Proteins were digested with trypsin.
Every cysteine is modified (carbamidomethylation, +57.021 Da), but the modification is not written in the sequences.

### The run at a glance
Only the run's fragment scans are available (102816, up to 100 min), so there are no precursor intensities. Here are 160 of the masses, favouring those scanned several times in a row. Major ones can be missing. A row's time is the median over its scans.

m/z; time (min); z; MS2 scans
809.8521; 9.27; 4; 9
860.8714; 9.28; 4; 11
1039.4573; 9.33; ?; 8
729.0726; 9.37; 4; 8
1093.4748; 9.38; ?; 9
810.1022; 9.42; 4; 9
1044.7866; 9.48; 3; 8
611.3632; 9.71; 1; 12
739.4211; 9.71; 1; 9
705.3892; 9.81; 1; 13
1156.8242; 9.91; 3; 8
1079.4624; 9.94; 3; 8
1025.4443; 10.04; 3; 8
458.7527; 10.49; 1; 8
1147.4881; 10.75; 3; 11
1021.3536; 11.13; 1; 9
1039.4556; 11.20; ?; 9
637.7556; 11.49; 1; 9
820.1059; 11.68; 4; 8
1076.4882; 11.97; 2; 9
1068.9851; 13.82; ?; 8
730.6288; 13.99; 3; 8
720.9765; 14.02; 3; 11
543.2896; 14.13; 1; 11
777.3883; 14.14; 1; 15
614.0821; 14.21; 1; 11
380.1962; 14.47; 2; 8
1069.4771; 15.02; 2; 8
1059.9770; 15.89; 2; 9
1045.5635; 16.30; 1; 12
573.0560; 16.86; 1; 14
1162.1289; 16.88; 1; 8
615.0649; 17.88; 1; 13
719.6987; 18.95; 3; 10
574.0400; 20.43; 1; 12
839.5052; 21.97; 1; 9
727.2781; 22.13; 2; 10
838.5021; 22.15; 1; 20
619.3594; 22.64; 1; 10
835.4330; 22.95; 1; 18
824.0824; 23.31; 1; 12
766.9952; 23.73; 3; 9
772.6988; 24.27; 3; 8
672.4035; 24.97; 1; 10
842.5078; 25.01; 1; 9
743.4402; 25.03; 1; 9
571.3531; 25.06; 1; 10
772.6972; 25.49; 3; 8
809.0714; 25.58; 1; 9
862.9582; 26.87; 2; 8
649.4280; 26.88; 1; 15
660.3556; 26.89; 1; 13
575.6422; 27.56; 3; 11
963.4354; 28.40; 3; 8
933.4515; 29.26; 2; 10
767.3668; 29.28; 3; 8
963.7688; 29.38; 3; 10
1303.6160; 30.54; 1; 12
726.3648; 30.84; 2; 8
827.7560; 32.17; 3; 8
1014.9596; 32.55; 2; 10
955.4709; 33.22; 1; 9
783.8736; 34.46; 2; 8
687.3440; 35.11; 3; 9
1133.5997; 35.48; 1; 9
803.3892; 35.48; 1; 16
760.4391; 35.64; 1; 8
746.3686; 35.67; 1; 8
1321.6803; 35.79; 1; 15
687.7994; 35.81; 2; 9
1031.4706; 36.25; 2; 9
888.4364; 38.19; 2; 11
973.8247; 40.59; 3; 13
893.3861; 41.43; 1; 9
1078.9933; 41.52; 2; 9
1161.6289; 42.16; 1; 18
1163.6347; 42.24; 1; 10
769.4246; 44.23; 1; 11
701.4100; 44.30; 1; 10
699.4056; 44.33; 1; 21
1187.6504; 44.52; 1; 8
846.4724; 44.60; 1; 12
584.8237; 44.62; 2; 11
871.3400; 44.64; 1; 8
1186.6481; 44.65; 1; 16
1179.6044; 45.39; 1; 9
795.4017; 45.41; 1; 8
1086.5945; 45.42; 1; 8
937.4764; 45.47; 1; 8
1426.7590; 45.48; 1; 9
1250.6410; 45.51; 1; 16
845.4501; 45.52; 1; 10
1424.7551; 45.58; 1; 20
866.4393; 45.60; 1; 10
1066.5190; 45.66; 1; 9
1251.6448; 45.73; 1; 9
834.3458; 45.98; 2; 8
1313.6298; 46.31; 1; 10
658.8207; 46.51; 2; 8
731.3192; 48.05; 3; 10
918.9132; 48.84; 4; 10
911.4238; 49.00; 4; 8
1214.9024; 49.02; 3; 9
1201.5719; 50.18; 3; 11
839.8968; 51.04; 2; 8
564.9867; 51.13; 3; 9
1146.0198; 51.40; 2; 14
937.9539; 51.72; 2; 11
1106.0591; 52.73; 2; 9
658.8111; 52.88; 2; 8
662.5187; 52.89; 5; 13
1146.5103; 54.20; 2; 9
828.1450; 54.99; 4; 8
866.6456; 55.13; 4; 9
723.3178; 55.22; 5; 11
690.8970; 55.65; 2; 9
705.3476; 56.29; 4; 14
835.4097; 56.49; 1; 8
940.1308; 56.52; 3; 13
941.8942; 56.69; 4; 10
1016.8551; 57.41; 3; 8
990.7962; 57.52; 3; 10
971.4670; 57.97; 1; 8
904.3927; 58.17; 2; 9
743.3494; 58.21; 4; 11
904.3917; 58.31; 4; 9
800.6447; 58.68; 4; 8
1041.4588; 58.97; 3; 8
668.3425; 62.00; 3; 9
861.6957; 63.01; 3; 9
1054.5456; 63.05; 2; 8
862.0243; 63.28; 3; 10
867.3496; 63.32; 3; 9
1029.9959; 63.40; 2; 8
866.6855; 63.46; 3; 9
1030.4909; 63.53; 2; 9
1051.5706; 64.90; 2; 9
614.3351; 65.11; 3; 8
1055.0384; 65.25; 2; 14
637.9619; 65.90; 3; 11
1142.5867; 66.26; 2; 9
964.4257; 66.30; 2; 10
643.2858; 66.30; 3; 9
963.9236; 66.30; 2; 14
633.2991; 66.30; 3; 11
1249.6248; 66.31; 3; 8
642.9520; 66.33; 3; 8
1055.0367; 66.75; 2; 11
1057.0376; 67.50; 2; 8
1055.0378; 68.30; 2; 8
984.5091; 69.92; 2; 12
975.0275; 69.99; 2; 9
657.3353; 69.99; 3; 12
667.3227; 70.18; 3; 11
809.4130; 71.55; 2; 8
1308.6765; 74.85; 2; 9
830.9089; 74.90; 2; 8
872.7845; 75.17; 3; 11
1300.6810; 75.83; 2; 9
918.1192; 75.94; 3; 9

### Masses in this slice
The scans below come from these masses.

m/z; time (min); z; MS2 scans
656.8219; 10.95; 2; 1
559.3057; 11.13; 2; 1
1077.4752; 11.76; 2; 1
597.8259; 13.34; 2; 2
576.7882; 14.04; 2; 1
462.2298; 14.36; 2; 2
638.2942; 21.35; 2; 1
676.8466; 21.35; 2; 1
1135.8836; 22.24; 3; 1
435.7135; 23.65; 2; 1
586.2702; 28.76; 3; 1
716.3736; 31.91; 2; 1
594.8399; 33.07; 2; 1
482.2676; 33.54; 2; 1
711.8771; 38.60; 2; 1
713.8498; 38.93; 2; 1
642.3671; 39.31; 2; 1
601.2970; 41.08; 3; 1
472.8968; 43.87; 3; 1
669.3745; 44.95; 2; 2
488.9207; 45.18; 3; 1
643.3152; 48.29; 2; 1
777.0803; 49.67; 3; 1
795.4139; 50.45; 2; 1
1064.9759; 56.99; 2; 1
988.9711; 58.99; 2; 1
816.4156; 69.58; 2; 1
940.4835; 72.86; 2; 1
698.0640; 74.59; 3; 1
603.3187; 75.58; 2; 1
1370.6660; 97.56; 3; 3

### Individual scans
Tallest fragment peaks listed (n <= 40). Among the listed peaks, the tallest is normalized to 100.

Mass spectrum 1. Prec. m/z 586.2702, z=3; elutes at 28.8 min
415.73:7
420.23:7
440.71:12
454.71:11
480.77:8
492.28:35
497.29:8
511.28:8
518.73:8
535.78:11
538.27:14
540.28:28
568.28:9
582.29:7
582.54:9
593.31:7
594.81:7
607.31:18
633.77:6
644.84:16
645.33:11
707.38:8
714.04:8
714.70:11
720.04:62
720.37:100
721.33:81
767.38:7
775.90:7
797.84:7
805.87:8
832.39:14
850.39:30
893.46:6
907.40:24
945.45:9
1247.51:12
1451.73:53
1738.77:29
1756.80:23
Leading candidate: QRYASDWENDPTFK (confidence 90%)
Matched peaks:
415.73:7 "n/a"
420.23:7 "a3+"
440.71:12 "n/a"
454.71:11 "n/a"
480.77:8 "n/a"
492.28:35 "y4+"
497.29:8 "n/a"
511.28:8 "n/a"
518.73:8 "b8++"
535.78:11 "n/a"
538.27:14 "n/a"
540.28:28 "n/a"
568.28:9 "n/a"
582.29:7 "n/a"
582.54:9 "n/a"
593.31:7 "n/a"
594.81:7 "n/a"
607.31:18 "y5+"
633.77:6 "n/a"
644.84:16 "n/a"
645.33:11 "n/a"
707.38:8 "n/a"
714.04:8 "n/a"
714.70:11 "n/a"
720.04:62 "n/a"
720.37:100 "n/a"
721.33:81 "b6+"
767.38:7 "n/a"
775.90:7 "n/a"
797.84:7 "n/a"
805.87:8 "y13-H2O++"
832.39:14 "y7-H2O+"
850.39:30 "y7+"
893.46:6 "n/a"
907.40:24 "b7+"
945.45:9 "n/a"
1247.51:12 "b10-H2O+"
1451.73:53 "n/a"
1738.77:29 "n/a"
1756.80:23 "prec+"

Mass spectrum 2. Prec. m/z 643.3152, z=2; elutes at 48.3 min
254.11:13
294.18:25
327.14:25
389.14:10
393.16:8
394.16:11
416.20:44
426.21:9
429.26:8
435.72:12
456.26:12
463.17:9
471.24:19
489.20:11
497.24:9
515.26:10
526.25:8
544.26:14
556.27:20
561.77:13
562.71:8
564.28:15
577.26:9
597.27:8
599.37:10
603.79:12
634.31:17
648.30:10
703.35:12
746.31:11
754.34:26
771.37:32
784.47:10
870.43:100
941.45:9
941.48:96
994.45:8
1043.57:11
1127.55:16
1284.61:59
Leading candidate: GTWAVQYDAFK (confidence 99%)
Matched peaks:
254.11:13 "n/a"
294.18:25 "y2+"
327.14:25 "b3-H2O+"
389.14:10 "n/a"
393.16:8 "n/a"
394.16:11 "n/a"
416.20:44 "b4+"
426.21:9 "n/a"
429.26:8 "n/a"
435.72:12 "y7++"
456.26:12 "n/a"
463.17:9 "n/a"
471.24:19 "y8++"
489.20:11 "n/a"
497.24:9 "n/a"
515.26:10 "b5+"
526.25:8 "n/a"
544.26:14 "n/a"
556.27:20 "n/a"
561.77:13 "n/a"
562.71:8 "n/a"
564.28:15 "y9++"
577.26:9 "n/a"
597.27:8 "n/a"
599.37:10 "n/a"
603.79:12 "n/a"
634.31:17 "prec-H2O++"
648.30:10 "n/a"
703.35:12 "n/a"
746.31:11 "n/a"
754.34:26 "y6-NH3+"
771.37:32 "y6+"
784.47:10 "n/a"
870.43:100 "y7+"
941.45:9 "n/a"
941.48:96 "y8+"
994.45:8 "n/a"
1043.57:11 "n/a"
1127.55:16 "y9+"
1284.61:59 "n/a"

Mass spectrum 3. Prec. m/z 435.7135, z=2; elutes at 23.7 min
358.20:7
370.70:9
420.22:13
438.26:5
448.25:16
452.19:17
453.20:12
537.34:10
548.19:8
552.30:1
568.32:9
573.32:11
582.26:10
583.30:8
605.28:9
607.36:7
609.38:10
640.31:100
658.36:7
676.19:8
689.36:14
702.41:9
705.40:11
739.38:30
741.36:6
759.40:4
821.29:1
Leading candidate: MVGYCLK (confidence 98%)
Matched peaks:
358.20:7 "n/a"
370.70:9 "n/a"
420.22:13 "y3+"
438.26:5 "n/a"
448.25:16 "n/a"
452.19:17 "n/a"
453.20:12 "n/a"
537.34:10 "n/a"
548.19:8 "n/a"
552.30:1 "n/a"
568.32:9 "n/a"
573.32:11 "n/a"
582.26:10 "n/a"
583.30:8 "y4+"
605.28:9 "n/a"
607.36:7 "n/a"
609.38:10 "n/a"
640.31:100 "y5+"
658.36:7 "n/a"
676.19:8 "n/a"
689.36:14 "n/a"
702.41:9 "n/a"
705.40:11 "n/a"
739.38:30 "y6+"
741.36:6 "n/a"
759.40:4 "n/a"
821.29:1 "n/a"

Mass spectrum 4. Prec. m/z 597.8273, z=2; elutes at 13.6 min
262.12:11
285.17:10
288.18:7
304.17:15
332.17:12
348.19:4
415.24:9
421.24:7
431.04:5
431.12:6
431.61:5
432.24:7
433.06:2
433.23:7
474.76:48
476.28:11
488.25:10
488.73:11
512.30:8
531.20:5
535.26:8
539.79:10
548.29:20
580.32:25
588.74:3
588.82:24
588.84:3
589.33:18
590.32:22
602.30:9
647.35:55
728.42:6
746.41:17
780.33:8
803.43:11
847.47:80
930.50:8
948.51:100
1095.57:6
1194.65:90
Leading candidate: VFTTVGSAEKR (confidence 99%)
Matched peaks:
262.12:11 "n/a"
285.17:10 "n/a"
288.18:7 "n/a"
304.17:15 "n/a"
332.17:12 "n/a"
348.19:4 "b3+"
415.24:9 "y3-NH3+"
421.24:7 "n/a"
431.04:5 "n/a"
431.12:6 "n/a"
431.61:5 "n/a"
432.24:7 "n/a"
433.06:2 "n/a"
433.23:7 "n/a"
474.76:48 "y9++"
476.28:11 "n/a"
488.25:10 "n/a"
488.73:11 "n/a"
512.30:8 "n/a"
531.20:5 "n/a"
535.26:8 "n/a"
539.79:10 "n/a"
548.29:20 "y10++"
580.32:25 "n/a"
588.74:3 "n/a"
588.82:24 "prec-H2O++"
588.84:3 "n/a"
589.33:18 "n/a"
590.32:22 "y5+"
602.30:9 "n/a"
647.35:55 "y6+"
728.42:6 "y7-H2O+"
746.41:17 "y7+"
780.33:8 "n/a"
803.43:11 "n/a"
847.47:80 "y8+"
930.50:8 "y9-H2O+"
948.51:100 "y9+"
1095.57:6 "y10+"
1194.65:90 "prec+"

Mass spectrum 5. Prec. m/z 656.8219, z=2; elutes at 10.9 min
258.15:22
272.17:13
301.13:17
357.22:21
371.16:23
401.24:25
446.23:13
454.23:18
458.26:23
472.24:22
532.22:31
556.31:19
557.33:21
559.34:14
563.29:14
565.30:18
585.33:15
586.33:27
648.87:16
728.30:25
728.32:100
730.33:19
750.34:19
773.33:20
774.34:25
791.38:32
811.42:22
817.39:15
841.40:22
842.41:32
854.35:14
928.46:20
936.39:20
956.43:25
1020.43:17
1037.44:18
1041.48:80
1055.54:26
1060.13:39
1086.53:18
Leading candidate: VEKDIPEDDPR (confidence 99%)
Matched peaks:
258.15:22 "n/a"
272.17:13 "y2+"
301.13:17 "n/a"
357.22:21 "b3+"
371.16:23 "n/a"
401.24:25 "n/a"
446.23:13 "n/a"
454.23:18 "b4-H2O+"
458.26:23 "n/a"
472.24:22 "b4+"
532.22:31 "n/a"
556.31:19 "n/a"
557.33:21 "a5+"
559.34:14 "n/a"
563.29:14 "n/a"
565.30:18 "n/a"
585.33:15 "b5+"
586.33:27 "n/a"
648.87:16 "n/a"
728.30:25 "n/a"
728.32:100 "y6+"
730.33:19 "n/a"
750.34:19 "n/a"
773.33:20 "n/a"
774.34:25 "n/a"
791.38:32 "n/a"
811.42:22 "b7+"
817.39:15 "n/a"
841.40:22 "y7+"
842.41:32 "n/a"
854.35:14 "n/a"
928.46:20 "n/a"
936.39:20 "n/a"
956.43:25 "y8+"
1020.43:17 "n/a"
1037.44:18 "n/a"
1041.48:80 "b9+"
1055.54:26 "n/a"
1060.13:39 "n/a"
1086.53:18 "n/a"

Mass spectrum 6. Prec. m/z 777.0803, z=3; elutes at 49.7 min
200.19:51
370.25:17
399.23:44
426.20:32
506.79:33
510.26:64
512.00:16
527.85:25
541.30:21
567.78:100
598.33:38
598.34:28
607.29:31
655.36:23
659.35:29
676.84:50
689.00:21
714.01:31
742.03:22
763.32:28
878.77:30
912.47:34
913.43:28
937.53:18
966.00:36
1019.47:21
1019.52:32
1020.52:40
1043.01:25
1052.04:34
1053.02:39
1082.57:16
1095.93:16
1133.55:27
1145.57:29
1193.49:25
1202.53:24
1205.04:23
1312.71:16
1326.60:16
Leading candidate: LIGDAAKN(deam)QVALNPQNTVFDAK picked at isotope +1 (confidence 40%) or anything else (confidence 60%)
Matched peaks:
200.19:51 "n/a"
370.25:17 "n/a"
399.23:44 "b4+"
426.20:32 "n/a"
506.79:33 "n/a"
510.26:64 "y9++"
512.00:16 "n/a"
527.85:25 "n/a"
541.30:21 "b6+"
567.78:100 "n/a"
598.33:38 "n/a"
598.34:28 "b12++"
607.29:31 "n/a"
655.36:23 "b13++"
659.35:29 "y12++"
676.84:50 "n/a"
689.00:21 "n/a"
714.01:31 "n/a"
742.03:22 "n/a"
763.32:28 "n/a"
878.77:30 "n/a"
912.47:34 "b9+"
913.43:28 "n/a"
937.53:18 "n/a"
966.00:36 "n/a"
1019.47:21 "n/a"
1019.52:32 "y9+"
1020.52:40 "y9+ isotope"
1043.01:25 "y20-NH3++"
1052.04:34 "n/a"
1053.02:39 "n/a"
1082.57:16 "b11+"
1095.93:16 "n/a"
1133.55:27 "y10+"
1145.57:29 "n/a"
1193.49:25 "n/a"
1202.53:24 "n/a"
1205.04:23 "n/a"
1312.71:16 "n/a"
1326.60:16 "n/a"

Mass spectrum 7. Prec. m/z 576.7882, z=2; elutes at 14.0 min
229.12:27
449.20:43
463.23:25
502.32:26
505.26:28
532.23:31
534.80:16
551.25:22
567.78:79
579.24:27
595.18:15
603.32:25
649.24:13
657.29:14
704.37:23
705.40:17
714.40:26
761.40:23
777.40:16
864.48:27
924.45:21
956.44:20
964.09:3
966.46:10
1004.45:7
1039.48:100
Leading candidate: LDYGTAAANTR (confidence 99%)
Matched peaks:
229.12:27 "b2+"
449.20:43 "b4+"
463.23:25 "n/a"
502.32:26 "n/a"
505.26:28 "n/a"
532.23:31 "b5-H2O+"
534.80:16 "n/a"
551.25:22 "n/a"
567.78:79 "prec-H2O++"
579.24:27 "n/a"
595.18:15 "n/a"
603.32:25 "y6+"
649.24:13 "n/a"
657.29:14 "n/a"
704.37:23 "y7+"
705.40:17 "n/a"
714.40:26 "n/a"
761.40:23 "y8+"
777.40:16 "n/a"
864.48:27 "n/a"
924.45:21 "y9+"
956.44:20 "n/a"
964.09:3 "n/a"
966.46:10 "n/a"
1004.45:7 "n/a"
1039.48:100 "y10+"

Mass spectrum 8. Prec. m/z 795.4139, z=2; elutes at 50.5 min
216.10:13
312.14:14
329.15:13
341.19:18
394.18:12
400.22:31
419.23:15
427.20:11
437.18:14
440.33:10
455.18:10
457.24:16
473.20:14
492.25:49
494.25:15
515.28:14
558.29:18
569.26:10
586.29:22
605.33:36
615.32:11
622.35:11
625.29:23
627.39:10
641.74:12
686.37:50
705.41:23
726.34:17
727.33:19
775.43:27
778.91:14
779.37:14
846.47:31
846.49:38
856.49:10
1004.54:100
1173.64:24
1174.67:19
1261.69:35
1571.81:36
Leading candidate: EAQSGLGTAAVIVMDK (confidence 99%)
Matched peaks:
216.10:13 "internal QS"
312.14:14 "n/a"
329.15:13 "b3+"
341.19:18 "n/a"
394.18:12 "n/a"
400.22:31 "n/a"
419.23:15 "n/a"
427.20:11 "n/a"
437.18:14 "n/a"
440.33:10 "n/a"
455.18:10 "b5-H2O+"
457.24:16 "n/a"
473.20:14 "b5+"
492.25:49 "y4+"
494.25:15 "n/a"
515.28:14 "n/a"
558.29:18 "a6+"
569.26:10 "b6-NH3+"
586.29:22 "b6+"
605.33:36 "y5+"
615.32:11 "n/a"
622.35:11 "n/a"
625.29:23 "b7-H2O+"
627.39:10 "n/a"
641.74:12 "n/a"
686.37:50 "y14-H2O++"
705.41:23 "n/a"
726.34:17 "b8-H2O+"
727.33:19 "b8-NH3+"
775.43:27 "y7+"
778.91:14 "n/a"
779.37:14 "n/a"
846.47:31 "y8+"
846.49:38 "n/a"
856.49:10 "n/a"
1004.54:100 "y10+"
1173.64:24 "n/a"
1174.67:19 "y12+"
1261.69:35 "y13+"
1571.81:36 "n/a"

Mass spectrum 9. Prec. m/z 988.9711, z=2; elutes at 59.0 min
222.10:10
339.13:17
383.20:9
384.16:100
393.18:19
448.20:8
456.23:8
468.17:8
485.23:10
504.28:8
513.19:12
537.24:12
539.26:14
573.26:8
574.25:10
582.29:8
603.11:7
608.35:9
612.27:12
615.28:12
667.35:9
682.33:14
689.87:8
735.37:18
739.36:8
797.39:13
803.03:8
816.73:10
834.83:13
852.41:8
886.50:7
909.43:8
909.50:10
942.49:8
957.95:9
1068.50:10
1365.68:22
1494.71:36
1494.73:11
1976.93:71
Leading candidate: GYYVEPTVFADVKDDMK (confidence 90%)
Matched peaks:
222.10:10 "n/a"
339.13:17 "n/a"
383.20:9 "n/a"
384.16:100 "b3+"
393.18:19 "y3+"
448.20:8 "n/a"
456.23:8 "n/a"
468.17:8 "n/a"
485.23:10 "n/a"
504.28:8 "n/a"
513.19:12 "n/a"
537.24:12 "n/a"
539.26:14 "n/a"
573.26:8 "n/a"
574.25:10 "n/a"
582.29:8 "n/a"
603.11:7 "n/a"
608.35:9 "n/a"
612.27:12 "b5+"
615.28:12 "n/a"
667.35:9 "n/a"
682.33:14 "n/a"
689.87:8 "n/a"
735.37:18 "y6+"
739.36:8 "n/a"
797.39:13 "y14++"
803.03:8 "n/a"
816.73:10 "n/a"
834.83:13 "n/a"
852.41:8 "n/a"
886.50:7 "n/a"
909.43:8 "b8+"
909.50:10 "n/a"
942.49:8 "n/a"
957.95:9 "n/a"
1068.50:10 "y9+"
1365.68:22 "y12+"
1494.71:36 "y13+"
1494.73:11 "n/a"
1976.93:71 "prec+"

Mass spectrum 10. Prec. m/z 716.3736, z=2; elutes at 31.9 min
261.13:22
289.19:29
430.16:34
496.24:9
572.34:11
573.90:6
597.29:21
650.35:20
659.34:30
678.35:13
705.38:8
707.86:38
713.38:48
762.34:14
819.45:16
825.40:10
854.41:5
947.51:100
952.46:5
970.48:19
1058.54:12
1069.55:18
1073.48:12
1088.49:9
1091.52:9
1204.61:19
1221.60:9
Leading candidate: NIEQELDKVESK (confidence 99%)
Matched peaks:
261.13:22 "n/a"
289.19:29 "n/a"
430.16:34 "n/a"
496.24:9 "n/a"
572.34:11 "y5-H2O+"
573.90:6 "n/a"
597.29:21 "n/a"
650.35:20 "y11-H2O++"
659.34:30 "y11++"
678.35:13 "n/a"
705.38:8 "y6+"
707.86:38 "prec-NH3++"
713.38:48 "n/a"
762.34:14 "n/a"
819.45:16 "n/a"
825.40:10 "n/a"
854.41:5 "n/a"
947.51:100 "y8+"
952.46:5 "b8-H2O+"
970.48:19 "b8+"
1058.54:12 "y9-NH3+"
1069.55:18 "b9+"
1073.48:12 "n/a"
1088.49:9 "n/a"
1091.52:9 "n/a"
1204.61:19 "y10+"
1221.60:9 "n/a"

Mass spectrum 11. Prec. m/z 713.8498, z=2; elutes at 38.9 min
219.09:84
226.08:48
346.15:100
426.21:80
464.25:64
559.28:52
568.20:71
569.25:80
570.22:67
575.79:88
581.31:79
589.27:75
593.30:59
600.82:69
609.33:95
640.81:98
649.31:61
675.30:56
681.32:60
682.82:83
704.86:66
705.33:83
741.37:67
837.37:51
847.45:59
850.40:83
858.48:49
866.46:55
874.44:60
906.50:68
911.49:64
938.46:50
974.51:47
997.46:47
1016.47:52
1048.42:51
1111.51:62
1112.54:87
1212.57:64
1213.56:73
Leading candidate: TITNEQFESMVK (confidence 99%)
Matched peaks:
219.09:84 "n/a"
226.08:48 "n/a"
346.15:100 "n/a"
426.21:80 "y7-NH3++"
464.25:64 "y4+"
559.28:52 "b5+"
568.20:71 "n/a"
569.25:80 "n/a"
570.22:67 "n/a"
575.79:88 "n/a"
581.31:79 "n/a"
589.27:75 "n/a"
593.30:59 "y5+"
600.82:69 "n/a"
609.33:95 "n/a"
640.81:98 "n/a"
649.31:61 "n/a"
675.30:56 "n/a"
681.32:60 "n/a"
682.82:83 "n/a"
704.86:66 "n/a"
705.33:83 "prec-NH3++"
741.37:67 "n/a"
837.37:51 "n/a"
847.45:59 "n/a"
850.40:83 "y7-H2O+"
858.48:49 "n/a"
866.46:55 "n/a"
874.44:60 "n/a"
906.50:68 "n/a"
911.49:64 "n/a"
938.46:50 "n/a"
974.51:47 "n/a"
997.46:47 "y8+"
1016.47:52 "n/a"
1048.42:51 "n/a"
1111.51:62 "y9+"
1112.54:87 "n/a"
1212.57:64 "y10+"
1213.56:73 "y10+ isotope"

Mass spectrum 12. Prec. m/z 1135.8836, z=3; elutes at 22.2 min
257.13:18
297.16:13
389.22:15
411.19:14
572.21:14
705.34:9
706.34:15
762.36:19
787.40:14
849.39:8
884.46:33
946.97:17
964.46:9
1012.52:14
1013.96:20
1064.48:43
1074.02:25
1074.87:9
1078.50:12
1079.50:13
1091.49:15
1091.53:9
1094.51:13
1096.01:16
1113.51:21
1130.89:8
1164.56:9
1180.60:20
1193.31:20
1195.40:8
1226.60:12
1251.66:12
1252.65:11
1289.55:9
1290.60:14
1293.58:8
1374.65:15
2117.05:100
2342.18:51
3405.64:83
Leading candidate: FLQQMGGSSQPQPQQQQQQAPAQPQGQGQAAK (confidence 90%)
Matched peaks:
257.13:18 "n/a"
297.16:13 "internal QAP"
389.22:15 "b3+"
411.19:14 "n/a"
572.21:14 "n/a"
705.34:9 "b6+"
706.34:15 "n/a"
762.36:19 "b7+"
787.40:14 "y8+"
849.39:8 "b8+"
884.46:33 "y9+"
946.97:17 "n/a"
964.46:9 "n/a"
1012.52:14 "y10+"
1013.96:20 "n/a"
1064.48:43 "b10+"
1074.02:25 "n/a"
1074.87:9 "n/a"
1078.50:12 "n/a"
1079.50:13 "n/a"
1091.49:15 "n/a"
1091.53:9 "n/a"
1094.51:13 "n/a"
1096.01:16 "n/a"
1113.51:21 "n/a"
1130.89:8 "n/a"
1164.56:9 "n/a"
1180.60:20 "y12+"
1193.31:20 "n/a"
1195.40:8 "n/a"
1226.60:12 "n/a"
1251.66:12 "y13+"
1252.65:11 "n/a"
1289.55:9 "n/a"
1290.60:14 "n/a"
1293.58:8 "n/a"
1374.65:15 "n/a"
2117.05:100 "y20+"
2342.18:51 "y22+"
3405.64:83 "prec+"

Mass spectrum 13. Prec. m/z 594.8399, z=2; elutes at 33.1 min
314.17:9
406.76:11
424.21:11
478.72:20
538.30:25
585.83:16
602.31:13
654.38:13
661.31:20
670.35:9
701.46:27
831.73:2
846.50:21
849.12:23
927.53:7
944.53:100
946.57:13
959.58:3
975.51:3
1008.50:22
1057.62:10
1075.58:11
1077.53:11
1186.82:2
Leading candidate: unknown

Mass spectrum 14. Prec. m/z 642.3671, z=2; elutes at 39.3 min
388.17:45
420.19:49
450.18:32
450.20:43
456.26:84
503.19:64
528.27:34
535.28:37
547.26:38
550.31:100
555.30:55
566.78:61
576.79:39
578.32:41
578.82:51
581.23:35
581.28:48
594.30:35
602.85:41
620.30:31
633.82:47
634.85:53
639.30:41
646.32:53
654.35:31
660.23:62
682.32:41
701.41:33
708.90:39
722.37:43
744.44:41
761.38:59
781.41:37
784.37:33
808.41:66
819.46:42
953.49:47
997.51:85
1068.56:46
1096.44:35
Leading candidate: KPLEDAVAELAK (confidence 90%)
Matched peaks:
388.17:45 "n/a"
420.19:49 "n/a"
450.18:32 "n/a"
450.20:43 "n/a"
456.26:84 "n/a"
503.19:64 "n/a"
528.27:34 "n/a"
535.28:37 "n/a"
547.26:38 "n/a"
550.31:100 "n/a"
555.30:55 "n/a"
566.78:61 "n/a"
576.79:39 "n/a"
578.32:41 "y11++"
578.82:51 "y11++ isotope"
581.23:35 "n/a"
581.28:48 "n/a"
594.30:35 "n/a"
602.85:41 "n/a"
620.30:31 "n/a"
633.82:47 "n/a"
634.85:53 "n/a"
639.30:41 "n/a"
646.32:53 "n/a"
654.35:31 "b6+"
660.23:62 "n/a"
682.32:41 "n/a"
701.41:33 "y7+"
708.90:39 "n/a"
722.37:43 "n/a"
744.44:41 "n/a"
761.38:59 "n/a"
781.41:37 "n/a"
784.37:33 "n/a"
808.41:66 "n/a"
819.46:42 "n/a"
953.49:47 "b9+"
997.51:85 "n/a"
1068.56:46 "n/a"
1096.44:35 "n/a"

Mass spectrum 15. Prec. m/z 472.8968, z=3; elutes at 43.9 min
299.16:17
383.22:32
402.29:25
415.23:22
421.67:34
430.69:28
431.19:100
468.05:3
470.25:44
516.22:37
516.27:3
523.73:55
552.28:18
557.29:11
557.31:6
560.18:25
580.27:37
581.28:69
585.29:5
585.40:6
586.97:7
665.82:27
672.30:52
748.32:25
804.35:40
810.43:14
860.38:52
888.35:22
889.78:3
Leading candidate: SGLLWGMSDSAHR (confidence 99%)
Matched peaks:
299.16:17 "n/a"
383.22:32 "y3+"
402.29:25 "n/a"
415.23:22 "n/a"
421.67:34 "n/a"
430.69:28 "y8++"
431.19:100 "n/a"
468.05:3 "n/a"
470.25:44 "y4+"
516.22:37 "n/a"
516.27:3 "n/a"
523.73:55 "y9++"
552.28:18 "n/a"
557.29:11 "n/a"
557.31:6 "b5+"
560.18:25 "n/a"
580.27:37 "y10++"
581.28:69 "n/a"
585.29:5 "n/a"
585.40:6 "n/a"
586.97:7 "n/a"
665.82:27 "n/a"
672.30:52 "y6+"
748.32:25 "n/a"
804.35:40 "n/a"
810.43:14 "n/a"
860.38:52 "y8+"
888.35:22 "n/a"
889.78:3 "n/a"

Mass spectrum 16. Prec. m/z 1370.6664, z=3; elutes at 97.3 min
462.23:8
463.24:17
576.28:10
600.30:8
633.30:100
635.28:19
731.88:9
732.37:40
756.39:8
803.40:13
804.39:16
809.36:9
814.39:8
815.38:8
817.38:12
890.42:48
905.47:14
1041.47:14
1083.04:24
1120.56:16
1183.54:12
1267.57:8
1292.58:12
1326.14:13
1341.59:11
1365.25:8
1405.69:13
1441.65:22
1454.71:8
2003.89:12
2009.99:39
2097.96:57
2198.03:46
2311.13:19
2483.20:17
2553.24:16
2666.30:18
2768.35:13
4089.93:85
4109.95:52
Leading candidate: GAAPAAAVTAGMAATAAAVGAARTGDAAAALVQCHRACSQDGSR (confidence 30%) or anything else (confidence 70%)
Matched peaks: no assignments

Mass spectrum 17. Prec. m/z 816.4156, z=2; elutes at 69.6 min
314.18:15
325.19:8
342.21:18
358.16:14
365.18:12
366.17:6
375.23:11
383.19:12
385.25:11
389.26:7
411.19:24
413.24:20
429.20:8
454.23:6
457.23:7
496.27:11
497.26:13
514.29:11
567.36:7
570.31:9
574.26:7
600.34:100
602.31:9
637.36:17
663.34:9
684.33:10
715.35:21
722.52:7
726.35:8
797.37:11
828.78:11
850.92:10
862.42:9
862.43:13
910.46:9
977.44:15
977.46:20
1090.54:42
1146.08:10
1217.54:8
Leading candidate: EALDLLDFDPQVEK (confidence 99%)
Matched peaks:
314.18:15 "b3+"
325.19:8 "internal PQV"
342.21:18 "n/a"
358.16:14 "n/a"
365.18:12 "n/a"
366.17:6 "n/a"
375.23:11 "y3+"
383.19:12 "n/a"
385.25:11 "n/a"
389.26:7 "n/a"
411.19:24 "b4-H2O+"
413.24:20 "n/a"
429.20:8 "b4+"
454.23:6 "internal PQVE"
457.23:7 "n/a"
496.27:11 "n/a"
497.26:13 "n/a"
514.29:11 "n/a"
567.36:7 "n/a"
570.31:9 "n/a"
574.26:7 "n/a"
600.34:100 "y5+"
602.31:9 "y10++"
637.36:17 "b6-H2O+"
663.34:9 "n/a"
684.33:10 "n/a"
715.35:21 "y6+"
722.52:7 "n/a"
726.35:8 "n/a"
797.37:11 "n/a"
828.78:11 "n/a"
850.92:10 "n/a"
862.42:9 "n/a"
862.43:13 "y7+"
910.46:9 "n/a"
977.44:15 "n/a"
977.46:20 "y8+"
1090.54:42 "y9+"
1146.08:10 "n/a"
1217.54:8 "n/a"

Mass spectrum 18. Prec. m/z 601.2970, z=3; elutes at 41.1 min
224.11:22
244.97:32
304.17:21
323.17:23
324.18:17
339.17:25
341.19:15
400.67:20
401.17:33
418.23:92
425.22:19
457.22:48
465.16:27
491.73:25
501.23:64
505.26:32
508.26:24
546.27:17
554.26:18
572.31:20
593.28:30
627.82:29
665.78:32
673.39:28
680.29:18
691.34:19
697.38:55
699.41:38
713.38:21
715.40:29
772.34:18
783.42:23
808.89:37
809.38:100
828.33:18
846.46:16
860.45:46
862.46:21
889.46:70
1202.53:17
Leading candidate: GKCTTDHISMAGPWLK (confidence 90%)
Matched peaks:
224.11:22 "b4++"
244.97:32 "n/a"
304.17:21 "n/a"
323.17:23 "n/a"
324.18:17 "n/a"
339.17:25 "n/a"
341.19:15 "n/a"
400.67:20 "b7++"
401.17:33 "n/a"
418.23:92 "n/a"
425.22:19 "n/a"
457.22:48 "b8++"
465.16:27 "n/a"
491.73:25 "b9-H2O++"
501.23:64 "n/a"
505.26:32 "n/a"
508.26:24 "n/a"
546.27:17 "n/a"
554.26:18 "n/a"
572.31:20 "n/a"
593.28:30 "n/a"
627.82:29 "y11++"
665.78:32 "n/a"
673.39:28 "n/a"
680.29:18 "n/a"
691.34:19 "n/a"
697.38:55 "n/a"
699.41:38 "n/a"
713.38:21 "n/a"
715.40:29 "n/a"
772.34:18 "n/a"
783.42:23 "n/a"
808.89:37 "y14++"
809.38:100 "n/a"
828.33:18 "n/a"
846.46:16 "n/a"
860.45:46 "n/a"
862.46:21 "n/a"
889.46:70 "y8+"
1202.53:17 "b11+"

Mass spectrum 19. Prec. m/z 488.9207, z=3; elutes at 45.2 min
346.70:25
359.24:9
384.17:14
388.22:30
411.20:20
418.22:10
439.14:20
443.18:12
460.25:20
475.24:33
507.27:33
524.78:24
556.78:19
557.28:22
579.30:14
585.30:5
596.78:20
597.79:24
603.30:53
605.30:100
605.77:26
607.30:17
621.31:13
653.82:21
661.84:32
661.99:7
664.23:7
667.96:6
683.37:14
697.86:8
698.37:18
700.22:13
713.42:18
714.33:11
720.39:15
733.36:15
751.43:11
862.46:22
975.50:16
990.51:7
Leading candidate: AALPHMLQQGWGR (confidence 99%)
Matched peaks:
346.70:25 "n/a"
359.24:9 "n/a"
384.17:14 "n/a"
388.22:30 "n/a"
411.20:20 "n/a"
418.22:10 "y3+"
439.14:20 "n/a"
443.18:12 "n/a"
460.25:20 "n/a"
475.24:33 "y4+"
507.27:33 "n/a"
524.78:24 "n/a"
556.78:19 "y9++"
557.28:22 "y9++ isotope"
579.30:14 "n/a"
585.30:5 "n/a"
596.78:20 "y10-NH3++"
597.79:24 "n/a"
603.30:53 "y5+"
605.30:100 "y10++"
605.77:26 "n/a"
607.30:17 "internal PHMLQ"
621.31:13 "b6+"
653.82:21 "n/a"
661.84:32 "y11++"
661.99:7 "n/a"
664.23:7 "n/a"
667.96:6 "n/a"
683.37:14 "n/a"
697.86:8 "n/a"
698.37:18 "n/a"
700.22:13 "n/a"
713.42:18 "n/a"
714.33:11 "y6-NH3+"
720.39:15 "n/a"
733.36:15 "n/a"
751.43:11 "n/a"
862.46:22 "b8+"
975.50:16 "y8+"
990.51:7 "b9+"

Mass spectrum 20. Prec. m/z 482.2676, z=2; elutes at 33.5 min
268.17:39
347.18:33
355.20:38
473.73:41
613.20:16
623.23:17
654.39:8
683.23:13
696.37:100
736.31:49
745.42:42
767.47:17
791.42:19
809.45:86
Leading candidate: GPLSAYSLR (confidence 90%)
Matched peaks:
268.17:39 "b3+"
347.18:33 "n/a"
355.20:38 "b4+"
473.73:41 "n/a"
613.20:16 "n/a"
623.23:17 "n/a"
654.39:8 "n/a"
683.23:13 "n/a"
696.37:100 "y6+"
736.31:49 "n/a"
745.42:42 "n/a"
767.47:17 "n/a"
791.42:19 "n/a"
809.45:86 "y7+"

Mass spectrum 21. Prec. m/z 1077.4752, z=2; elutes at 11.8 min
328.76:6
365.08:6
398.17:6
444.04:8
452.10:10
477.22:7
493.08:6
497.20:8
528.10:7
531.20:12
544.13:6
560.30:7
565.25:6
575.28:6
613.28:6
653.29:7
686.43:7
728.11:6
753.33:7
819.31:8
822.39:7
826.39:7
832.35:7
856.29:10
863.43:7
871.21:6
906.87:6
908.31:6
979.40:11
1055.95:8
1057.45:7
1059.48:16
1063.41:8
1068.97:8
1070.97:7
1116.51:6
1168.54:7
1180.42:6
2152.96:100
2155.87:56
Leading candidate: no reliable match

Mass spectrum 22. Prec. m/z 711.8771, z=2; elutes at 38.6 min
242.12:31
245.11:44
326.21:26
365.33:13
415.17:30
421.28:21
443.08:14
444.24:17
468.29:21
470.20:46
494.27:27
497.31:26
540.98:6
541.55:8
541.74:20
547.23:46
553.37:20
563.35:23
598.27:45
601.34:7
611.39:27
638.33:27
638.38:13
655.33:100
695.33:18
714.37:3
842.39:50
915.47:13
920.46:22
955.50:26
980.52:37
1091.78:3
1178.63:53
Leading candidate: IPGSILGPEDAKPE (confidence 90%)
Matched peaks:
242.12:31 "n/a"
245.11:44 "y2+"
326.21:26 "n/a"
365.33:13 "n/a"
415.17:30 "n/a"
421.28:21 "n/a"
443.08:14 "n/a"
444.24:17 "y4+"
468.29:21 "b5+"
470.20:46 "n/a"
494.27:27 "n/a"
497.31:26 "n/a"
540.98:6 "n/a"
541.55:8 "n/a"
541.74:20 "n/a"
547.23:46 "n/a"
553.37:20 "n/a"
563.35:23 "b6-H2O+"
598.27:45 "n/a"
601.34:7 "n/a"
611.39:27 "n/a"
638.33:27 "n/a"
638.38:13 "b7+"
655.33:100 "y13++"
695.33:18 "n/a"
714.37:3 "n/a"
842.39:50 "y8+"
915.47:13 "n/a"
920.46:22 "n/a"
955.50:26 "n/a"
980.52:37 "n/a"
1091.78:3 "n/a"
1178.63:53 "b12+"

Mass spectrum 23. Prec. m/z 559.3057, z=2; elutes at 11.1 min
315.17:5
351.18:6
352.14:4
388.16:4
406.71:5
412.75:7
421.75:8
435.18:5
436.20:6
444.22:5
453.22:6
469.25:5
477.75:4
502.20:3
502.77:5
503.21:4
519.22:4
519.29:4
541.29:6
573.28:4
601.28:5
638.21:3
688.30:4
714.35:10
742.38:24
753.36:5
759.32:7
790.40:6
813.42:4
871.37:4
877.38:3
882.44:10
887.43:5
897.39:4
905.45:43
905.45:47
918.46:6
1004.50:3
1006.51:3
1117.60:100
Leading candidate: LVYSHNVSAK (confidence 99%)
Matched peaks:
315.17:5 "n/a"
351.18:6 "n/a"
352.14:4 "n/a"
388.16:4 "internal YSH"
406.71:5 "n/a"
412.75:7 "n/a"
421.75:8 "n/a"
435.18:5 "n/a"
436.20:6 "n/a"
444.22:5 "y8-H2O++"
453.22:6 "y8++"
469.25:5 "n/a"
477.75:4 "b9-NH3++"
502.20:3 "internal YSHN"
502.77:5 "y9++"
503.21:4 "n/a"
519.22:4 "n/a"
519.29:4 "n/a"
541.29:6 "n/a"
573.28:4 "n/a"
601.28:5 "n/a"
638.21:3 "n/a"
688.30:4 "n/a"
714.35:10 "b6+"
742.38:24 "y7+"
753.36:5 "n/a"
759.32:7 "n/a"
790.40:6 "n/a"
813.42:4 "b7+"
871.37:4 "n/a"
877.38:3 "n/a"
882.44:10 "b8-H2O+"
887.43:5 "y8-H2O+"
897.39:4 "n/a"
905.45:43 "y8+"
905.45:47 "n/a"
918.46:6 "n/a"
1004.50:3 "y9+"
1006.51:3 "n/a"
1117.60:100 "prec+"

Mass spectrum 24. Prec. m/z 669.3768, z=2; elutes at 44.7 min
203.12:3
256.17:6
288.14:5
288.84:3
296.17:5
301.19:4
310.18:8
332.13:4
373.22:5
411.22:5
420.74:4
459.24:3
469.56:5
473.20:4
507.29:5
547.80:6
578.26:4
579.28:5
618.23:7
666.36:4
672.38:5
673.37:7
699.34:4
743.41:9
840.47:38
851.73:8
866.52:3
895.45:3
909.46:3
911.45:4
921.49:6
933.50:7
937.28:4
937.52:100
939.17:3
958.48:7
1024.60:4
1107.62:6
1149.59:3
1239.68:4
Leading candidate: VMGLPPAALGQQR (confidence 99%)
Matched peaks:
203.12:3 "a2+"
256.17:6 "n/a"
288.14:5 "b3+"
288.84:3 "n/a"
296.17:5 "n/a"
301.19:4 "n/a"
310.18:8 "n/a"
332.13:4 "n/a"
373.22:5 "n/a"
411.22:5 "n/a"
420.74:4 "y8++"
459.24:3 "n/a"
469.56:5 "n/a"
473.20:4 "n/a"
507.29:5 "internal PPAALG"
547.80:6 "n/a"
578.26:4 "n/a"
579.28:5 "n/a"
618.23:7 "n/a"
666.36:4 "b7+"
672.38:5 "y6+"
673.37:7 "n/a"
699.34:4 "n/a"
743.41:9 "y7+"
840.47:38 "y8+"
851.73:8 "n/a"
866.52:3 "n/a"
895.45:3 "n/a"
909.46:3 "n/a"
911.45:4 "n/a"
921.49:6 "n/a"
933.50:7 "n/a"
937.28:4 "n/a"
937.52:100 "y9+"
939.17:3 "n/a"
958.48:7 "n/a"
1024.60:4 "n/a"
1107.62:6 "y11+"
1149.59:3 "n/a"
1239.68:4 "n/a"

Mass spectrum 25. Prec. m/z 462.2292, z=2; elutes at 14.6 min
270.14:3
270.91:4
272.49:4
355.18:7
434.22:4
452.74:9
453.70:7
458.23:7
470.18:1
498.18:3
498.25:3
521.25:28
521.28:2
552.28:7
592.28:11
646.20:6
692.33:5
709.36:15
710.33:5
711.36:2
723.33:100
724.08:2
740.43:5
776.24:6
Leading candidate: TVMASMQR (confidence 98%)
Matched peaks:
270.14:3 "n/a"
270.91:4 "n/a"
272.49:4 "n/a"
355.18:7 "n/a"
434.22:4 "y3+"
452.74:9 "n/a"
453.70:7 "prec-NH3++"
458.23:7 "n/a"
470.18:1 "n/a"
498.18:3 "n/a"
498.25:3 "n/a"
521.25:28 "y4+"
521.28:2 "n/a"
552.28:7 "n/a"
592.28:11 "y5+"
646.20:6 "n/a"
692.33:5 "n/a"
709.36:15 "n/a"
710.33:5 "n/a"
711.36:2 "n/a"
723.33:100 "y6+"
724.08:2 "n/a"
740.43:5 "n/a"
776.24:6 "n/a"

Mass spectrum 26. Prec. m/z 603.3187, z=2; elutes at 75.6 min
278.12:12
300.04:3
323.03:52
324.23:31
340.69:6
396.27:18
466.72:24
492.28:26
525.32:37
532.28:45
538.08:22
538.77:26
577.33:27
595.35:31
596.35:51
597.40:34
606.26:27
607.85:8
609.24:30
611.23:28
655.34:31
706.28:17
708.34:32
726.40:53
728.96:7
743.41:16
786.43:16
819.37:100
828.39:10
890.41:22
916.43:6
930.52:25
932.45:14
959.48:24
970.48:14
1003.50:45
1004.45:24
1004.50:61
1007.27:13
Leading candidate: NYMEAPLLALA (confidence 99%)
Matched peaks:
278.12:12 "b2+"
300.04:3 "n/a"
323.03:52 "n/a"
324.23:31 "internal PLL"
340.69:6 "n/a"
396.27:18 "n/a"
466.72:24 "n/a"
492.28:26 "n/a"
525.32:37 "n/a"
532.28:45 "n/a"
538.08:22 "n/a"
538.77:26 "n/a"
577.33:27 "n/a"
595.35:31 "n/a"
596.35:51 "n/a"
597.40:34 "y6+"
606.26:27 "n/a"
607.85:8 "n/a"
609.24:30 "b5+"
611.23:28 "n/a"
655.34:31 "n/a"
706.28:17 "b6+"
708.34:32 "n/a"
726.40:53 "n/a"
728.96:7 "n/a"
743.41:16 "n/a"
786.43:16 "n/a"
819.37:100 "b7+"
828.39:10 "n/a"
890.41:22 "n/a"
916.43:6 "n/a"
930.52:25 "n/a"
932.45:14 "b8+"
959.48:24 "n/a"
970.48:14 "n/a"
1003.50:45 "b9+"
1004.45:24 "n/a"
1004.50:61 "n/a"
1007.27:13 "n/a"

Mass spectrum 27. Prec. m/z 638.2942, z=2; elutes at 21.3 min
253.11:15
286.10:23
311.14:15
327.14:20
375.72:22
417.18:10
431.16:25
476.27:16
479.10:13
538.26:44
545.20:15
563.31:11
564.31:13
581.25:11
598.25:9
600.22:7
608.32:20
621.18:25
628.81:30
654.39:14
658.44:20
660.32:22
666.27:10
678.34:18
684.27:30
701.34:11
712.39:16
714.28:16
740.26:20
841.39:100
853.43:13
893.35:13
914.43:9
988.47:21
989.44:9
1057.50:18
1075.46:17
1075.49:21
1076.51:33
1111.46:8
Leading candidate: AESFYDSTVEK (confidence 99%)
Matched peaks:
253.11:15 "n/a"
286.10:23 "n/a"
311.14:15 "n/a"
327.14:20 "n/a"
375.72:22 "n/a"
417.18:10 "b4-H2O+"
431.16:25 "n/a"
476.27:16 "y4+"
479.10:13 "n/a"
538.26:44 "y9++"
545.20:15 "n/a"
563.31:11 "y5+"
564.31:13 "n/a"
581.25:11 "n/a"
598.25:9 "b5+"
600.22:7 "n/a"
608.32:20 "n/a"
621.18:25 "n/a"
628.81:30 "n/a"
654.39:14 "n/a"
658.44:20 "n/a"
660.32:22 "y6-H2O+"
666.27:10 "n/a"
678.34:18 "y6+"
684.27:30 "n/a"
701.34:11 "n/a"
712.39:16 "n/a"
714.28:16 "n/a"
740.26:20 "n/a"
841.39:100 "y7+"
853.43:13 "n/a"
893.35:13 "n/a"
914.43:9 "n/a"
988.47:21 "y8+"
989.44:9 "n/a"
1057.50:18 "y9-H2O+"
1075.46:17 "n/a"
1075.49:21 "y9+"
1076.51:33 "n/a"
1111.46:8 "b10-H2O+"

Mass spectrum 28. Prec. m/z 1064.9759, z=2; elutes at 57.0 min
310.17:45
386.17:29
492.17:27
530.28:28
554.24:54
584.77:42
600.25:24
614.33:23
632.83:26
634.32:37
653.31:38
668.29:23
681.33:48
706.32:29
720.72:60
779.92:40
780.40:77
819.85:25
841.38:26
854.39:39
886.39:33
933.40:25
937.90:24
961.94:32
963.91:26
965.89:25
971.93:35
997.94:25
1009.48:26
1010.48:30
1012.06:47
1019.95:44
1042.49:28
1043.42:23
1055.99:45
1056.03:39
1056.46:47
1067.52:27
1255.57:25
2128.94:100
Leading candidate: TSQNSELNNMQDLVEDYK picked at isotope +1 (confidence 15%) or TSQNSELN(deam)NMQDLVEDYK (confidence 15%) or TSQN(deam)SELNNMQDLVEDYK (confidence 10%) or TSQ(deam)NSELNNMQDLVEDYK (confidence 10%) or anything else (confidence 50%)
Matched peaks (best match):
310.17:45 "y2+"
386.17:29 "n/a"
492.17:27 "n/a"
530.28:28 "n/a"
554.24:54 "y4+"
584.77:42 "n/a"
600.25:24 "n/a"
614.33:23 "n/a"
632.83:26 "n/a"
634.32:37 "n/a"
653.31:38 "y5+"
668.29:23 "n/a"
681.33:48 "n/a"
706.32:29 "n/a"
720.72:60 "n/a"
779.92:40 "n/a"
780.40:77 "n/a"
819.85:25 "n/a"
841.38:26 "n/a"
854.39:39 "n/a"
886.39:33 "n/a"
933.40:25 "n/a"
937.90:24 "n/a"
961.94:32 "y16-NH3++"
963.91:26 "n/a"
965.89:25 "n/a"
971.93:35 "n/a"
997.94:25 "n/a"
1009.48:26 "y8+"
1010.48:30 "y8+ isotope"
1012.06:47 "n/a"
1019.95:44 "n/a"
1042.49:28 "n/a"
1043.42:23 "n/a"
1055.99:45 "n/a"
1056.03:39 "n/a"
1056.46:47 "n/a"
1067.52:27 "n/a"
1255.57:25 "n/a"
2128.94:100 "n/a"

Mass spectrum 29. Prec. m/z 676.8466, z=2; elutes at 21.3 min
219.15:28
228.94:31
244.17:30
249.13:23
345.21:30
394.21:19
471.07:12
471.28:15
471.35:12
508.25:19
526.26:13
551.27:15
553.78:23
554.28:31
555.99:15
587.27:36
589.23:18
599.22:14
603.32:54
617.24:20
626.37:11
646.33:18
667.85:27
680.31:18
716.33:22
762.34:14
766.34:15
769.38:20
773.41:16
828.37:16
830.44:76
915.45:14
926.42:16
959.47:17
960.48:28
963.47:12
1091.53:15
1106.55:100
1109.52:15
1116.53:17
Leading candidate: FVFEGEGNKTPK (confidence 99%)
Matched peaks:
219.15:28 "n/a"
228.94:31 "n/a"
244.17:30 "y2+"
249.13:23 "n/a"
345.21:30 "y3+"
394.21:19 "b3+"
471.07:12 "n/a"
471.28:15 "n/a"
471.35:12 "n/a"
508.25:19 "n/a"
526.26:13 "n/a"
551.27:15 "n/a"
553.78:23 "y10++"
554.28:31 "y10++ isotope"
555.99:15 "n/a"
587.27:36 "n/a"
589.23:18 "n/a"
599.22:14 "n/a"
603.32:54 "y11++"
617.24:20 "n/a"
626.37:11 "y6-H2O+"
646.33:18 "n/a"
667.85:27 "prec-H2O++"
680.31:18 "n/a"
716.33:22 "n/a"
762.34:14 "n/a"
766.34:15 "b7+"
769.38:20 "n/a"
773.41:16 "y7+"
828.37:16 "n/a"
830.44:76 "y8+"
915.45:14 "n/a"
926.42:16 "n/a"
959.47:17 "y9+"
960.48:28 "n/a"
963.47:12 "n/a"
1091.53:15 "b10-H2O+"
1106.55:100 "y10+"
1109.52:15 "b10+"
1116.53:17 "n/a"

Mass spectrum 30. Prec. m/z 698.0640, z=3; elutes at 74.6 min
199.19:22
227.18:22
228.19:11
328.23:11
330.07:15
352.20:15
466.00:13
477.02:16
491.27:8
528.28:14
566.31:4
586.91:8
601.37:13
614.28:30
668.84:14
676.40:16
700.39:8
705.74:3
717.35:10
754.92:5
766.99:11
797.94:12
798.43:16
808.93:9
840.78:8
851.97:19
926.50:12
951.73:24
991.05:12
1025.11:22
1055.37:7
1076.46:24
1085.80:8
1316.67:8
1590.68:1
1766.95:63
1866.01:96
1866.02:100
Leading candidate: no confident match

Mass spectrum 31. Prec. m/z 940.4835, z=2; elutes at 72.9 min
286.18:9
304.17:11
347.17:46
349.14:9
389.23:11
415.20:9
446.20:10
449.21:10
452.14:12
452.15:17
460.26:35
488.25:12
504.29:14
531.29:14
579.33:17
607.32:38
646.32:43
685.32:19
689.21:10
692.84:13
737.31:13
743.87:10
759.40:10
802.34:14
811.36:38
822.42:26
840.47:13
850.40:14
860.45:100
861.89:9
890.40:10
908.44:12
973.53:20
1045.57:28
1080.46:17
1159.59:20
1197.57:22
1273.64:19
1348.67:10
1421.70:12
Leading candidate: FAQLFNDALTLDNLER (confidence 99%)
Matched peaks:
286.18:9 "internal ALT"
304.17:11 "y2+"
347.17:46 "b3+"
349.14:9 "n/a"
389.23:11 "n/a"
415.20:9 "n/a"
446.20:10 "n/a"
449.21:10 "n/a"
452.14:12 "n/a"
452.15:17 "n/a"
460.26:35 "b4+"
488.25:12 "n/a"
504.29:14 "n/a"
531.29:14 "y4+"
579.33:17 "a5+"
607.32:38 "b5+"
646.32:43 "y5+"
685.32:19 "n/a"
689.21:10 "n/a"
692.84:13 "n/a"
737.31:13 "n/a"
743.87:10 "n/a"
759.40:10 "y6+"
802.34:14 "n/a"
811.36:38 "n/a"
822.42:26 "y14-H2O++"
840.47:13 "n/a"
850.40:14 "n/a"
860.45:100 "y7+"
861.89:9 "n/a"
890.40:10 "b8-NH3+"
908.44:12 "n/a"
973.53:20 "y8+"
1045.57:28 "n/a"
1080.46:17 "n/a"
1159.59:20 "y10+"
1197.57:22 "n/a"
1273.64:19 "y11+"
1348.67:10 "n/a"
1421.70:12 "n/a"

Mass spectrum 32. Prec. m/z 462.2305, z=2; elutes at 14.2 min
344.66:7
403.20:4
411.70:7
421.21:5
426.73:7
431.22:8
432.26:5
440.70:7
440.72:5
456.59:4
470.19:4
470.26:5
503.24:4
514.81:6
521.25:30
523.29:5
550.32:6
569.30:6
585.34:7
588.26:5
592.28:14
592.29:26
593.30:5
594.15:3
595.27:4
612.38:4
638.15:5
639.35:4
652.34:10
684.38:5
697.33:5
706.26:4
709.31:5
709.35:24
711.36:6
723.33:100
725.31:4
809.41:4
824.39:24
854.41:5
Same precursor as scan 25 and at about the same time. The peaks in common include that scan's y4+, y5+ and y6+.
Leading candidate: TVMASMQR (confidence 90%)
Matched peaks:
344.66:7 "n/a"
403.20:4 "b4+"
411.70:7 "y7++"
421.21:5 "n/a"
426.73:7 "n/a"
431.22:8 "n/a"
432.26:5 "n/a"
440.70:7 "n/a"
440.72:5 "n/a"
456.59:4 "n/a"
470.19:4 "n/a"
470.26:5 "n/a"
503.24:4 "y4-H2O+"
514.81:6 "n/a"
521.25:30 "y4+"
523.29:5 "n/a"
550.32:6 "n/a"
569.30:6 "n/a"
585.34:7 "n/a"
588.26:5 "n/a"
592.28:14 "n/a"
592.29:26 "y5+"
593.30:5 "n/a"
594.15:3 "n/a"
595.27:4 "n/a"
612.38:4 "n/a"
638.15:5 "n/a"
639.35:4 "n/a"
652.34:10 "n/a"
684.38:5 "n/a"
697.33:5 "n/a"
706.26:4 "n/a"
709.31:5 "n/a"
709.35:24 "n/a"
711.36:6 "n/a"
723.33:100 "y6+"
725.31:4 "n/a"
809.41:4 "n/a"
824.39:24 "n/a"
854.41:5 "n/a"

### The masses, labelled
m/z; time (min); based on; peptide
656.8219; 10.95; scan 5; VEKDIPEDDPR
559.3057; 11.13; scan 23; LVYSHNVSAK
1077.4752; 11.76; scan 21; unlabelled
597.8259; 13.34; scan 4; VFTTVGSAEKR
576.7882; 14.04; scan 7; LDYGTAAANTR
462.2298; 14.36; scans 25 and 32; TVMASMQR
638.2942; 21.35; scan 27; AESFYDSTVEK
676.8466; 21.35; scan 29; FVFEGEGNKTPK
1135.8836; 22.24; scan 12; FLQQMGGSSQPQPQQQQQQAPAQPQGQGQAAK
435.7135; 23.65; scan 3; MVGYCLK
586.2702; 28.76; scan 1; QRYASDWENDPTFK
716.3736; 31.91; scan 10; NIEQELDKVESK
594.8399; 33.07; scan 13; unlabelled
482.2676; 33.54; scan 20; GPLSAYSLR
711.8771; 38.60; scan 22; IPGSILGPEDAKPE
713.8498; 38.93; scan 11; TITNEQFESMVK
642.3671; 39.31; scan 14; KPLEDAVAELAK
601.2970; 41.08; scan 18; GKCTTDHISMAGPWLK
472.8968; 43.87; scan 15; SGLLWGMSDSAHR
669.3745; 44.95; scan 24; VMGLPPAALGQQR
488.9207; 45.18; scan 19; AALPHMLQQGWGR
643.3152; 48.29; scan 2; GTWAVQYDAFK
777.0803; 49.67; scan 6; LIGDAAKN(deam)QVALNPQNTVFDAK picked at isotope +1 (only a guess)
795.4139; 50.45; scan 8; EAQSGLGTAAVIVMDK
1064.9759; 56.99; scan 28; TSQNSELNNMQDLVEDYK picked at isotope +1 (only a guess)
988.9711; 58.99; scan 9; GYYVEPTVFADVKDDMK
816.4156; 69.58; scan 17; EALDLLDFDPQVEK
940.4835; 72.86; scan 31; FAQLFNDALTLDNLER
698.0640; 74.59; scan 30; unlabelled
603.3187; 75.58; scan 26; NYMEAPLLALA
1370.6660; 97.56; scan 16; GAAPAAAVTAGMAATAAAVGAARTGDAAAALVQCHRACSQDGSR (only a guess)